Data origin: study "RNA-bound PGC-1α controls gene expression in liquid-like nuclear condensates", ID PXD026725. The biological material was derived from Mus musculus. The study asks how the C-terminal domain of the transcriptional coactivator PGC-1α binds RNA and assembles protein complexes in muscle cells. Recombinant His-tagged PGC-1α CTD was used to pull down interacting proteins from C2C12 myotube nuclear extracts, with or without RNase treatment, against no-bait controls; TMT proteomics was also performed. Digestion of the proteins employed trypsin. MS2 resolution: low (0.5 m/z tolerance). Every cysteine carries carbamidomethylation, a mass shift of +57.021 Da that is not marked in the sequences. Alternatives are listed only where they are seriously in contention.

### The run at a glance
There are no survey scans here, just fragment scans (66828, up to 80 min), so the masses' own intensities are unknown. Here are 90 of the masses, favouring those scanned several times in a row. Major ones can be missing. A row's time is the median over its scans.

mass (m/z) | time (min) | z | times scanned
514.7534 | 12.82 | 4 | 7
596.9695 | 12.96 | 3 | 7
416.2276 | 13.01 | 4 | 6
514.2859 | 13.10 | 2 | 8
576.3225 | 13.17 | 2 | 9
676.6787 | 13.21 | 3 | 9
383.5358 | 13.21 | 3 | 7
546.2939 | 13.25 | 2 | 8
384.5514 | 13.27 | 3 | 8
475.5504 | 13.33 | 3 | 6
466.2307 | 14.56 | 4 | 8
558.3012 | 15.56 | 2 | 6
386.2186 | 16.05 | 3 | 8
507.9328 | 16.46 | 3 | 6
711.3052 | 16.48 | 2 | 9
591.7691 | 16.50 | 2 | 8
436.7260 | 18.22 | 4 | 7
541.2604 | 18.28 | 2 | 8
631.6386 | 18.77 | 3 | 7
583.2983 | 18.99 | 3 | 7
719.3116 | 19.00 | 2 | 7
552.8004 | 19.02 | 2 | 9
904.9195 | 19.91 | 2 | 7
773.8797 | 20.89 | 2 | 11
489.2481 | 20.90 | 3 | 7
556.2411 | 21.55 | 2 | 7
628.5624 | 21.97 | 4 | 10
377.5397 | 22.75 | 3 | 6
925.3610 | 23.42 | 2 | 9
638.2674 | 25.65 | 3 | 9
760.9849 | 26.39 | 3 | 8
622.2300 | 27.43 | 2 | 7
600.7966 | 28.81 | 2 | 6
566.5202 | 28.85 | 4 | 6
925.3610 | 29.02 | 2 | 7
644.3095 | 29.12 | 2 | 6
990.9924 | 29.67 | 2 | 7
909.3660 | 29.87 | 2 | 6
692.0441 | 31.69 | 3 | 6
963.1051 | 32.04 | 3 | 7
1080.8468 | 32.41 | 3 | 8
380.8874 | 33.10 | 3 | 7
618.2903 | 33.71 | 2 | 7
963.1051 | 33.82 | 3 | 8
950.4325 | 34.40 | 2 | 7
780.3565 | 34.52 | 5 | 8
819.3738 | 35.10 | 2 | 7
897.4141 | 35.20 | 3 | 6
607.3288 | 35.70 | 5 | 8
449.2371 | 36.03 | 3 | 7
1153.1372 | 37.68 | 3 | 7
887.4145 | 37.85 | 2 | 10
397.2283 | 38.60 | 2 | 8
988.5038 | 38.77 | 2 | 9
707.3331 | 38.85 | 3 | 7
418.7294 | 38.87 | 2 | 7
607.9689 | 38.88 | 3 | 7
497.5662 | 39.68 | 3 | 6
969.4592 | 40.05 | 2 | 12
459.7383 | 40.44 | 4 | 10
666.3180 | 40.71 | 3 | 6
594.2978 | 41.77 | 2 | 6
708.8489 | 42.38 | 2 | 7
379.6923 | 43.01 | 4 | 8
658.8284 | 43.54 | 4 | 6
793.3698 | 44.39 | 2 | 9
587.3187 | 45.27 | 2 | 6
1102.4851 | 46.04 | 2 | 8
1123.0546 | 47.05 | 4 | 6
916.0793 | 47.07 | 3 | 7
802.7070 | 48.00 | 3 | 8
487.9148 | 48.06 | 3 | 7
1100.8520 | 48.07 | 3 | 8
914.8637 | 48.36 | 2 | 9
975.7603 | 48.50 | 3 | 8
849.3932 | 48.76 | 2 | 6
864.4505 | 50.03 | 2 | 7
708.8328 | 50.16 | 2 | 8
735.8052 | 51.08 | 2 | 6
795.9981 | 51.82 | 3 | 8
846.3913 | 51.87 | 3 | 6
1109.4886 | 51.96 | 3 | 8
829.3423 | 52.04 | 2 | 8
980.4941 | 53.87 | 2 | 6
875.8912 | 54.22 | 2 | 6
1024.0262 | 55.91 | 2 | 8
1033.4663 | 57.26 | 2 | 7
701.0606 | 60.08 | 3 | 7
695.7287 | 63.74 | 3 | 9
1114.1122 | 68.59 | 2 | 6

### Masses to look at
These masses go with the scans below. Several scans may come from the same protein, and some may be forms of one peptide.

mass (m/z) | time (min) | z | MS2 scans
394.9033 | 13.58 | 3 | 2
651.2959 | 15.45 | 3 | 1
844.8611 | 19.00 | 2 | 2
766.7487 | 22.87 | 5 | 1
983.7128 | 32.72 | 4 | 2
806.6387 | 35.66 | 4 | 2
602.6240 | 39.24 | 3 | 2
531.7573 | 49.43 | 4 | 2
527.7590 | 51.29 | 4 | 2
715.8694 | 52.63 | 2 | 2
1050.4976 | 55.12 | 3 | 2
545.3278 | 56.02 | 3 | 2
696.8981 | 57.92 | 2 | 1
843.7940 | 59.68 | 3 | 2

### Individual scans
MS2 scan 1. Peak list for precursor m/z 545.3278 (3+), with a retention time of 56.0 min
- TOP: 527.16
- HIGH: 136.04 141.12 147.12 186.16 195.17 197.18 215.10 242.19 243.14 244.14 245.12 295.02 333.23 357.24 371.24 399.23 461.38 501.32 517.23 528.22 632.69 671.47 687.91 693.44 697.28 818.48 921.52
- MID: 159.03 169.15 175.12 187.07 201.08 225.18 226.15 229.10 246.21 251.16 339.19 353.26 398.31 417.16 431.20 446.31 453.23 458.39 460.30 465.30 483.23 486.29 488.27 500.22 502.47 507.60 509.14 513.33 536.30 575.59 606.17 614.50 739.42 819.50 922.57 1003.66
Peptide: LKELFGKFGPALSVK
Chance of being right: 99%
Ion assignments: 147.12 [y1+], 186.16 [b3++], 225.18 [b2-NH3+], 242.19 [b2+], 246.21 [y2+], 333.23 [y3+], 353.26 [b3-H2O+], 371.24 [b3+], 446.31 [y4+], 517.23 [y5+], 614.50 [y6+], 632.69 [y12++], 671.47 [y7+], 697.28 [y13++], 818.48 [y8+], 819.50 [y8+ isotope], 1003.66 [y10+]

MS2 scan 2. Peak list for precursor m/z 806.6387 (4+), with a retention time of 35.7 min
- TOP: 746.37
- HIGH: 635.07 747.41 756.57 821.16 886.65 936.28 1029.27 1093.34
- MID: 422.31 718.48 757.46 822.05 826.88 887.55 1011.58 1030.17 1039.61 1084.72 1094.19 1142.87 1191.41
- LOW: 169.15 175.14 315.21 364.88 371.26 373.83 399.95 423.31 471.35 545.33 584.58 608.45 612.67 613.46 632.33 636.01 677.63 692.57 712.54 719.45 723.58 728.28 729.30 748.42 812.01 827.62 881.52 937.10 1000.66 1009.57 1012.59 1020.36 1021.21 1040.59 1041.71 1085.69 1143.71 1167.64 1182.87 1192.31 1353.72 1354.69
Peptide: RPQYSNPPVQGEVMEGADNQGAGEQGRPVR
Chance of being right: 99%
Ion assignments: 175.14 [y1+], 371.26 [y3+], 373.83 [b6++], 422.31 [b7++], 545.33 [b4+], 584.58 [b10++ or y5+], 632.33 [b5+], 635.07 [y12++], 677.63 [b12++], 692.57 [y13++], 712.54 [y6+], 728.28 [b6-H2O+ or y14++], 746.37 [b6+], 747.41 [b6+ isotope], 756.57 [y15++], 812.01 [y16-H2O++], 821.16 [y16++], 826.88 [y24+++], 881.52 [y8-NH3+], 886.65 [y17++], 936.28 [y18++], 1000.66 [y19++], 1009.57 [y10-NH3+], 1029.27 [y20++], 1039.61 [b9+], 1040.59 [b9+ isotope], 1093.34 [y21++], 1142.87 [y22++], 1167.64 [b10+], 1191.41 [y23++], 1353.72 [b12+], 1354.69 [b12+ isotope]

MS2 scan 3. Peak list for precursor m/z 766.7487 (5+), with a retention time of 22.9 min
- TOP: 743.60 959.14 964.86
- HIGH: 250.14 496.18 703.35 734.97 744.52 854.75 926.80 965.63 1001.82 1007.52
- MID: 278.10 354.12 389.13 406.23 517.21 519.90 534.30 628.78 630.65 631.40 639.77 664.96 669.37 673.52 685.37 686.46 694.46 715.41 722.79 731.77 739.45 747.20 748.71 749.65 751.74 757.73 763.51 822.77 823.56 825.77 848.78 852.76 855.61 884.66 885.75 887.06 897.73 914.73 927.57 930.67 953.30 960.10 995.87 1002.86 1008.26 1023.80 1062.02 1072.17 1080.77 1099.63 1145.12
Peptide: NYQQNYQNSESGEKNEGSESAPEGQAQQRRPYR
Chance of being right: 99%
Ion assignments: 250.14 [a2+], 278.10 [b2+], 389.13 [b3-NH3+], 406.23 [b3+], 517.21 [b4-NH3+], 534.30 [b4+], 743.60 [y12++], 854.75 [y23+++], 887.06 [y15++], 897.73 [y24+++], 926.80 [y25+++], 930.67 [y16++], 959.14 [y17++], 964.86 [y26+++], 1007.52 [y27+++], 1023.80 [y18++], 1080.77 [y19++ or b29+++]

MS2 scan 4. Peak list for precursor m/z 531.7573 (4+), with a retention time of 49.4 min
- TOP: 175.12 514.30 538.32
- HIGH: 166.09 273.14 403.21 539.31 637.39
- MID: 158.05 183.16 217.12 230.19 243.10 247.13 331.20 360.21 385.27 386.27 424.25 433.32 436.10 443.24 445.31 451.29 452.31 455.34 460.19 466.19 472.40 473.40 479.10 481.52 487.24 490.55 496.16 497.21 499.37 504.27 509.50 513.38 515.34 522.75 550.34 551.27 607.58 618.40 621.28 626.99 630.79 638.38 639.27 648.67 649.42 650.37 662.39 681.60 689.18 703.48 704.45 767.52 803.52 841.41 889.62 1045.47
Peptide: VM[+15.9949]TDESGKSKGFGFVSFER
Chance of being right: 99%
Ion assignments: 175.12 [y1+], 247.13 [b2+], 451.29 [y3+], 514.30 [y9-H2O++], 538.32 [y4+], 539.31 [y4+ isotope], 630.79 [y11++], 637.39 [y5+], 841.41 [y7+], 1045.47 [y9+]

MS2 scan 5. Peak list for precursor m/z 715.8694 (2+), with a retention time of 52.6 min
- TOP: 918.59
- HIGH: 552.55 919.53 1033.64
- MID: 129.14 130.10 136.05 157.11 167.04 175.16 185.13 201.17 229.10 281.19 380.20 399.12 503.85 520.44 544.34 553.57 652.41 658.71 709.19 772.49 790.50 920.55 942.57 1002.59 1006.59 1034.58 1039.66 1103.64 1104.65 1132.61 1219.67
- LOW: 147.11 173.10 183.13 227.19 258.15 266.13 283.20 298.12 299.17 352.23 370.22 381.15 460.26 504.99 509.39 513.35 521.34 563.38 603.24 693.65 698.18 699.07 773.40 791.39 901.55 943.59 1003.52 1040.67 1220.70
Peptide: GGPSVDPEELFRK
Chance of being right: 99%
Ion assignments: 129.14 [y1-H2O+], 147.11 [y1+], 281.19 [b4-H2O+], 299.17 [b4+], 370.22 [a5+], 380.20 [b5-H2O+], 513.35 [b6+], 563.38 [y4+], 901.55 [y7-NH3+], 918.59 [y7+], 919.53 [y7+ isotope], 1033.64 [y8+], 1034.58 [y8+ isotope], 1132.61 [y9+], 1219.67 [y10+], 1220.70 [y10+ isotope]

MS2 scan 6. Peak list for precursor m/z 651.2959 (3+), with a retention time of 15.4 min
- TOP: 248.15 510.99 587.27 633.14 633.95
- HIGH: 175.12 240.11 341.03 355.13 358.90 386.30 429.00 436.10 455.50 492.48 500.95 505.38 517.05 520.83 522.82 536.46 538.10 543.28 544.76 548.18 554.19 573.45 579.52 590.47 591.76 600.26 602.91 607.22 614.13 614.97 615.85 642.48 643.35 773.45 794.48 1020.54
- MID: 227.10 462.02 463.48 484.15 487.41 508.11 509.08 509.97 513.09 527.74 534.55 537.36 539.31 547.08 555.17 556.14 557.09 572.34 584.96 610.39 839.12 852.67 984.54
Peptide: EKQSEDTNPESKESDTK
Chance of being right: 90%
Ion assignments: 248.15 [y2+], 341.03 [y9+++], 386.30 [b3+], 510.99 [y9++], 579.52 [y5+ or b10++], 794.48 [y7+], 839.12 [y15-H2O++], 1020.54 [y9+]

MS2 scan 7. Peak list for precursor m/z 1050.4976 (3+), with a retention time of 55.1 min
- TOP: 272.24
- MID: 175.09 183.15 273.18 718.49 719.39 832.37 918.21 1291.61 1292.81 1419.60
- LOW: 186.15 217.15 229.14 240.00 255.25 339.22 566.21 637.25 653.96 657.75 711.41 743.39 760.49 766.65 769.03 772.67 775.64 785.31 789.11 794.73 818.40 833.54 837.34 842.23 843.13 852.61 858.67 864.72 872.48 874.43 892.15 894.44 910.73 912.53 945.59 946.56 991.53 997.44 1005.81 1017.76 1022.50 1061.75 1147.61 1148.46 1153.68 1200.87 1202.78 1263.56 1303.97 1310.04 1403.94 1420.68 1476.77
Peptide: GSLSTTSHFSSQAQTPIQGSSDLNPFSDPR
Chance of being right: 90%
Ion assignments: 175.09 [y1+], 272.24 [y2+], 718.49 [y6+], 719.39 [y6+ isotope], 743.39 [a8+], 832.37 [y7+], 945.59 [y8+], 1147.61 [y10+], 1148.46 [y10+ isotope], 1263.56 [a13+], 1291.61 [y12+ or b13+], 1419.60 [y13+ or b14+]

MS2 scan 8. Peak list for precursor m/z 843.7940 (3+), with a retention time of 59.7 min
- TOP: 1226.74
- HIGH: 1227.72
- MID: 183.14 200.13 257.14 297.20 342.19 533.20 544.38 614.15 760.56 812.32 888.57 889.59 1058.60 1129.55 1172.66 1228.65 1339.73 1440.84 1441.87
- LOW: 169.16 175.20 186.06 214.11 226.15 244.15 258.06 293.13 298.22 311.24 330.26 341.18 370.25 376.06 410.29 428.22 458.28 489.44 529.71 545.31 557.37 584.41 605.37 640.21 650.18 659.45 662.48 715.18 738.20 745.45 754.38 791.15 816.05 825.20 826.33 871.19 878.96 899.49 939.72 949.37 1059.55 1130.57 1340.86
Peptide: AQGLYETINVTIPAGIQTDQKIR
Chance of being right: 99%
Ion assignments: 175.20 [y1+], 183.14 [b2-NH3+], 200.13 [b2+], 257.14 [b3+], 330.26 [y5++], 342.19 [a4+], 370.25 [b4+], 533.20 [b5+], 544.38 [y4+], 614.15 [y11++], 659.45 [y5+], 662.48 [b6+], 745.45 [b7-H2O+], 760.56 [y6+], 888.57 [y7+], 1058.60 [y9+], 1059.55 [y9+ isotope], 1129.55 [y10+], 1130.57 [y10+ isotope], 1172.66 [b11-H2O+], 1226.74 [y11+], 1227.72 [y11+ isotope], 1339.73 [y12+], 1340.86 [y12+ isotope], 1440.84 [y13+], 1441.87 [y13+ isotope]

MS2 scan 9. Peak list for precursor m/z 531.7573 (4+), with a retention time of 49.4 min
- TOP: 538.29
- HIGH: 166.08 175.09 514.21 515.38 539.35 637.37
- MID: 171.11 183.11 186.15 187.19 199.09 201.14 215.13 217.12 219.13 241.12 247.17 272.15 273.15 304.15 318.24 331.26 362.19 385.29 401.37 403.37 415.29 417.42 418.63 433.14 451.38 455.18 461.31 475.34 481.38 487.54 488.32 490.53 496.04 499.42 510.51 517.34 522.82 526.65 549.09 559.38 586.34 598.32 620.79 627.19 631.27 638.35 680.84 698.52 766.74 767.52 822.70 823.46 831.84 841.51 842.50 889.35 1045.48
The same precursor as scan 4 and at about the same time. The peaks in common include that scan's b2+, y1+, y3+, y4+, y5+, y7+ and y9+.
Peptide: VM[+15.9949]TDESGKSKGFGFVSFER
Chance of being right: 99%
Ion assignments: 175.09 [y1+], 219.13 [a2+], 247.17 [b2+], 304.15 [y2+], 451.38 [y3+], 538.29 [y4+], 539.35 [y4+ isotope], 637.37 [y5+], 841.51 [y7+], 1045.48 [y9+]

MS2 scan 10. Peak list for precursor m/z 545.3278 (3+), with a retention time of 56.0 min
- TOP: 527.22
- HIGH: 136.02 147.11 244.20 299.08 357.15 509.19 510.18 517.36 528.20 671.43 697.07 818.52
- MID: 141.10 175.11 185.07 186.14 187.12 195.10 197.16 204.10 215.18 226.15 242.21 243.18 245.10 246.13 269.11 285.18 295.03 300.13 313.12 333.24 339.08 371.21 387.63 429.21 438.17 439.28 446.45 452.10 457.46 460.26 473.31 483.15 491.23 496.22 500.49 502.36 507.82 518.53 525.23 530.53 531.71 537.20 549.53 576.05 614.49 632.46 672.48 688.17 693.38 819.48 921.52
Same precursor as scan 1 and at about the same time. Shared peaks include that scan's y3+, y4+, y5+, y6+, y7+, y8+, y12++ and y13++.
Peptide: LKELFGKFGPALSVK
Chance of being right: 99%
Ion assignments: 147.11 [y1+], 186.14 [b3++], 242.21 [b2+], 333.24 [y3+], 371.21 [b3+], 446.45 [y4+], 517.36 [y5+], 576.05 [y11++], 614.49 [y6+], 632.46 [y12++], 671.43 [y7+], 672.48 [y7+ isotope], 697.07 [y13++], 818.52 [y8+], 819.48 [y8+ isotope]

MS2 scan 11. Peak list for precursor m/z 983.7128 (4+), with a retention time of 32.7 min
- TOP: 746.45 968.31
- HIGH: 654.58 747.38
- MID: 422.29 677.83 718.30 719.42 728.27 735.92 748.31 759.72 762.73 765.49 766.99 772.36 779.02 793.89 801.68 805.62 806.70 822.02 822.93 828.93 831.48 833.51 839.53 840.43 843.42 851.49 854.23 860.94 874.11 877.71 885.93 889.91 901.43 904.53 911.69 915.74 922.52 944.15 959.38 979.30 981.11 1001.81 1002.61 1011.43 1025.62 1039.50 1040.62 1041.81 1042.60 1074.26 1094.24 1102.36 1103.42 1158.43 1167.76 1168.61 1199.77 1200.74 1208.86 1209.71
Against scan 2, this peptide measures about 708.30 Da heavier. Shared peaks include that scan's b6+, b7++ and b9+.
Peptide: RPQYSNPPVQGEVM[+15.9949]EGADNQGAGEQGRPVRQNMYR
Chance of being right: 85%
Ion assignments: 422.29 [b7++], 654.58 [y17+++], 746.45 [b6+], 747.38 [b6+ isotope], 843.42 [b7+], 922.52 [b8-H2O+ or y25+++], 981.11 [y17++], 1039.50 [b9+], 1040.62 [b9+ isotope], 1074.26 [y19++]

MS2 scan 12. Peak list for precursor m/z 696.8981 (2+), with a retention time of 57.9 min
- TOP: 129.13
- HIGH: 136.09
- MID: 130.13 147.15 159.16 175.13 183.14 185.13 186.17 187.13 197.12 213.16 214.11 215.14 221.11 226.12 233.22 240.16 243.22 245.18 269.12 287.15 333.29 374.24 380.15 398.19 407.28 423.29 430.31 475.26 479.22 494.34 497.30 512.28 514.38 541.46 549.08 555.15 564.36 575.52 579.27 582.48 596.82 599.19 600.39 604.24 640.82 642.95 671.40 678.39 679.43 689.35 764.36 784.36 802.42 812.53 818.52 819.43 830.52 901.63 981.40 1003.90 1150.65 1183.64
Compared with scan 1, this peptide measures about 241.18 Da lighter. The peaks in common include that scan's y1+, y3+, y7+ and y8+.
Peptide: ELFGKFGPALSVK
Chance of being right: 98%
Ion assignments: 129.13 [y1-H2O+], 147.15 [y1+], 215.14 [a2+], 243.22 [b2+], 333.29 [y3+], 575.52 [b5+], 671.40 [y7+], 818.52 [y8+], 819.43 [y8+ isotope], 1150.65 [y11+]

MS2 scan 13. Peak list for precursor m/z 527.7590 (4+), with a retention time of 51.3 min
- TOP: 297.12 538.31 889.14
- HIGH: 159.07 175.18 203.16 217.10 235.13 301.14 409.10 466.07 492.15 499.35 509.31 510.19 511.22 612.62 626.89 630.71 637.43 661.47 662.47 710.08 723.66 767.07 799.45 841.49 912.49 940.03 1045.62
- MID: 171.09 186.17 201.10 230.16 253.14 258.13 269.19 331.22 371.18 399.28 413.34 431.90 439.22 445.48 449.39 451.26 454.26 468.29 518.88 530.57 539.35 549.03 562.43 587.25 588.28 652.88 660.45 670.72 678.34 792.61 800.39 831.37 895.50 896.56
Compared with scan 4, the neutral mass is about 15.99 Da lighter. Recurring here: scan 4's y1+, y3+, y4+, y5+, y7+, y9+ and y11++.
Peptide: VMTDESGKSKGFGFVSFER
Chance of being right: 99%
Ion assignments: 175.18 [y1+], 203.16 [a2+], 451.26 [y3+], 468.29 [b9++], 538.31 [y4+], 539.35 [y4+ isotope], 587.25 [y10++ or y16-H2O+++], 626.89 [y17+++], 630.71 [y11++], 637.43 [y5+], 670.72 [y18+++], 723.66 [y13++], 767.07 [y14++], 831.37 [b8-NH3+ or y15++], 841.49 [y7+], 889.14 [y16++], 1045.62 [y9+]

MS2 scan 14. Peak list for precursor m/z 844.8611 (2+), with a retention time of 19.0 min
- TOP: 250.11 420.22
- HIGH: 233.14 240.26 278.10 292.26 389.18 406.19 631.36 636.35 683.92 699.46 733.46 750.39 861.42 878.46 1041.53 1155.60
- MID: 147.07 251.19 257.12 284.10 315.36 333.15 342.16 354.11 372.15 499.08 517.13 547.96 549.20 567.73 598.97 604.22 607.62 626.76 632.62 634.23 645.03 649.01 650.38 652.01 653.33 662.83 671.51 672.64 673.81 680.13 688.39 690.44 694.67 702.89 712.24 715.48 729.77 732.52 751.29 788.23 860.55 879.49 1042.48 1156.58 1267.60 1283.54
Peptide: NYQQNYQNSESGEK
Chance of being right: 99%
Ion assignments: 147.07 [y1+], 250.11 [a2+], 278.10 [b2+], 333.15 [y3+], 389.18 [b3-NH3+], 406.19 [b3+], 420.22 [y4+], 549.20 [y5+], 631.36 [b5-NH3+], 636.35 [y6+], 750.39 [y7+], 751.29 [y7+ isotope], 861.42 [y8-NH3+], 878.46 [y8+], 879.49 [y8+ isotope], 1041.53 [y9+], 1042.48 [y9+ isotope], 1155.60 [y10+], 1156.58 [y10+ isotope], 1283.54 [y11+]

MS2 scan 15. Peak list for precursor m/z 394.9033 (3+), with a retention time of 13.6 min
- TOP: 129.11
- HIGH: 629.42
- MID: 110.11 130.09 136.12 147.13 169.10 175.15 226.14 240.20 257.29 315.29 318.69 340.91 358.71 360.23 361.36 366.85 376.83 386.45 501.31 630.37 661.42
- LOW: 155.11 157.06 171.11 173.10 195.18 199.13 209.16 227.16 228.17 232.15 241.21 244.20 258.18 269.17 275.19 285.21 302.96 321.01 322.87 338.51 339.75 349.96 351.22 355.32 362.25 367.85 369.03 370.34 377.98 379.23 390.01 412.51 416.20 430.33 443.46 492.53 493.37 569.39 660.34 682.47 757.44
Peptide: TPVKKPGDGRK
Chance of being right: 99%
Ion assignments: 129.11 [y1-H2O+], 147.13 [y1+], 171.11 [a2+], 199.13 [b2+], 285.21 [y2-H2O+], 315.29 [y6++], 360.23 [y3+], 361.36 [y10+++], 379.23 [y7++], 443.46 [y8++], 629.42 [y6+], 630.37 [y6+ isotope], 757.44 [y7+]

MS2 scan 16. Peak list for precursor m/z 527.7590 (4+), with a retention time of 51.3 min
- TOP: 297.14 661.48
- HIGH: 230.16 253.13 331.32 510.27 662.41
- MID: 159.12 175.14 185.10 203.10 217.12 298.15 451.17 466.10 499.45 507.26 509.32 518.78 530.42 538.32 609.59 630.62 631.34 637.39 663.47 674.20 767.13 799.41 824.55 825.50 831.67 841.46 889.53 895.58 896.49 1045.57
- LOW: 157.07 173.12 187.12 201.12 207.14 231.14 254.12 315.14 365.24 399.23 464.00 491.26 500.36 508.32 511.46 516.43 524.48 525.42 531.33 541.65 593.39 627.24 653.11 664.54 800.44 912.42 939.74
Same precursor as scan 13 and at about the same time. Recurring here: that scan's y1+, y3+, y4+, y5+, y7+, y9+ and y14++.
Peptide: VMTDESGKSKGFGFVSFER
Chance of being right: 99%
Ion assignments: 175.14 [y1+], 203.10 [a2+], 451.17 [y3+], 538.32 [y4+], 637.39 [y5+], 767.13 [y14++], 831.67 [y15++], 841.46 [y7+], 939.74 [y17++], 1045.57 [y9+]

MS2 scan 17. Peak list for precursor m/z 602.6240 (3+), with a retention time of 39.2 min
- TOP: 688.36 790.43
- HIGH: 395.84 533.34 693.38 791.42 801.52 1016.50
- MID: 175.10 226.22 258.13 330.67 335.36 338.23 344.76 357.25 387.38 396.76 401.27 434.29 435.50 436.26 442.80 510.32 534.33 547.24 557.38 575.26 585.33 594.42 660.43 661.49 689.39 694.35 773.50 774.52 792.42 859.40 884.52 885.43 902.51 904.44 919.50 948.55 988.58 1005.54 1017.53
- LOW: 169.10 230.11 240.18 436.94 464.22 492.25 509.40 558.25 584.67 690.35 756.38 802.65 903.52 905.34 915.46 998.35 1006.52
Peptide: CGGRGSIITNPCVVCR
Chance of being right: 99%
Ion assignments: 175.10 [y1+], 344.76 [b7++], 395.84 [y6++], 401.27 [b8++], 434.29 [y3+], 442.80 [b9-H2O++], 533.34 [y4+], 534.33 [y4+ isotope], 557.38 [b11++ or b6-H2O+], 575.26 [b6+], 688.36 [b7+ or y12++], 693.38 [y5+], 694.35 [y5+ isotope], 790.43 [y6+], 791.42 [y6+ isotope], 801.52 [b8+], 802.65 [b8+ isotope], 884.52 [b9-H2O+], 885.43 [b9-H2O+ isotope], 902.51 [b9+], 903.52 [b9+ isotope], 904.44 [y7+], 905.34 [y7+ isotope], 1005.54 [y8+], 1006.52 [y8+ isotope], 1016.50 [b10+], 1017.53 [b10+ isotope]

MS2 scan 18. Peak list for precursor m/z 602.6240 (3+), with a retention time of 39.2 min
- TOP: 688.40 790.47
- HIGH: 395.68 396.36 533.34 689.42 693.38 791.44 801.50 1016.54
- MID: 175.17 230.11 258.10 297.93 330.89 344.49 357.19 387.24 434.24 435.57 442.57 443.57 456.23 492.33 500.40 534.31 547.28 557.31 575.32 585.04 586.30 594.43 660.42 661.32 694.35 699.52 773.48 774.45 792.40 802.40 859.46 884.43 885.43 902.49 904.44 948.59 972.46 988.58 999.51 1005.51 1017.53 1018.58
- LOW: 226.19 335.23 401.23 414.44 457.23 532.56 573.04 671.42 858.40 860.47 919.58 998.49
The same precursor as scan 17 and at about the same time. The peaks in common include that scan's y1+, y3+, y4+, y5+, y6+, y6++, y7+ and y8+.
Peptide: CGGRGSIITNPCVVCR
Chance of being right: 99%
Ion assignments: 175.17 [y1+], 335.23 [y2+], 395.68 [y6++], 401.23 [b8++], 434.24 [y3+], 533.34 [y4+], 534.31 [y4+ isotope], 547.28 [a6+], 557.31 [b6-H2O+ or b11++], 575.32 [b6+], 688.40 [b7+ or y12++], 693.38 [y5+], 694.35 [y5+ isotope], 790.47 [y6+], 791.44 [y6+ isotope], 801.50 [b8+], 802.40 [b8+ isotope], 902.49 [b9+], 904.44 [y7+], 998.49 [b10-H2O+], 1005.51 [y8+], 1016.54 [b10+], 1017.53 [b10+ isotope]

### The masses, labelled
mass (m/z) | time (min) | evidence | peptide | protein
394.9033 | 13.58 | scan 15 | TPVKKPGDGRK | Stau1
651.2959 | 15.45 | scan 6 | EKQSEDTNPESKESDTK | Luc7l3
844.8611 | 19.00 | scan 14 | NYQQNYQNSESGEK | Ybx1
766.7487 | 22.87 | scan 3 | NYQQNYQNSESGEKNEGSESAPEGQAQQRRPYR | Ybx1
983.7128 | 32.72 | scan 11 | RPQYSNPPVQGEVM[+15.9949]EGADNQGAGEQGRPVRQNMYR | Ybx1
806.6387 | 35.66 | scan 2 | RPQYSNPPVQGEVMEGADNQGAGEQGRPVR | Ybx1
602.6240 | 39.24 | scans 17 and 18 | CGGRGSIITNPCVVCR | Dnaja3
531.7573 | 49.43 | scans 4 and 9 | VM[+15.9949]TDESGKSKGFGFVSFER | Pabpc1
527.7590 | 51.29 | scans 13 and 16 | VMTDESGKSKGFGFVSFER | Pabpc1
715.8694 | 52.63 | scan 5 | GGPSVDPEELFRK | Dnaja3
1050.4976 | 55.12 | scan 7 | GSLSTTSHFSSQAQTPIQGSSDLNPFSDPR | Runx3
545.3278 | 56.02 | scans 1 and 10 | LKELFGKFGPALSVK | Pabpc1
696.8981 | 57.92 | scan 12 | ELFGKFGPALSVK | Pabpc1
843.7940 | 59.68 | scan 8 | AQGLYETINVTIPAGIQTDQKIR | Dnaja3

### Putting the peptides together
- Scans 1, 4, 9, 10, 12, 13 and 16: 3 peptides of Polyadenylate-binding protein 1 (Pabpc1, P29341). These scans cover residues 207-240 of its 636 residues.
- Scans 2, 3, 11 and 14: 4 peptides of Y-box-binding protein 1 (Ybx1, P62960). These scans cover residues 155-187 and 203-237 of its 322 residues.
- Scans 5, 8, 17 and 18: 3 peptides of DnaJ homolog subfamily A member 3, mitochondrial (Dnaja3, Q99M87). These scans cover residues 176-188, 278-293 and 365-387 of its 480 residues.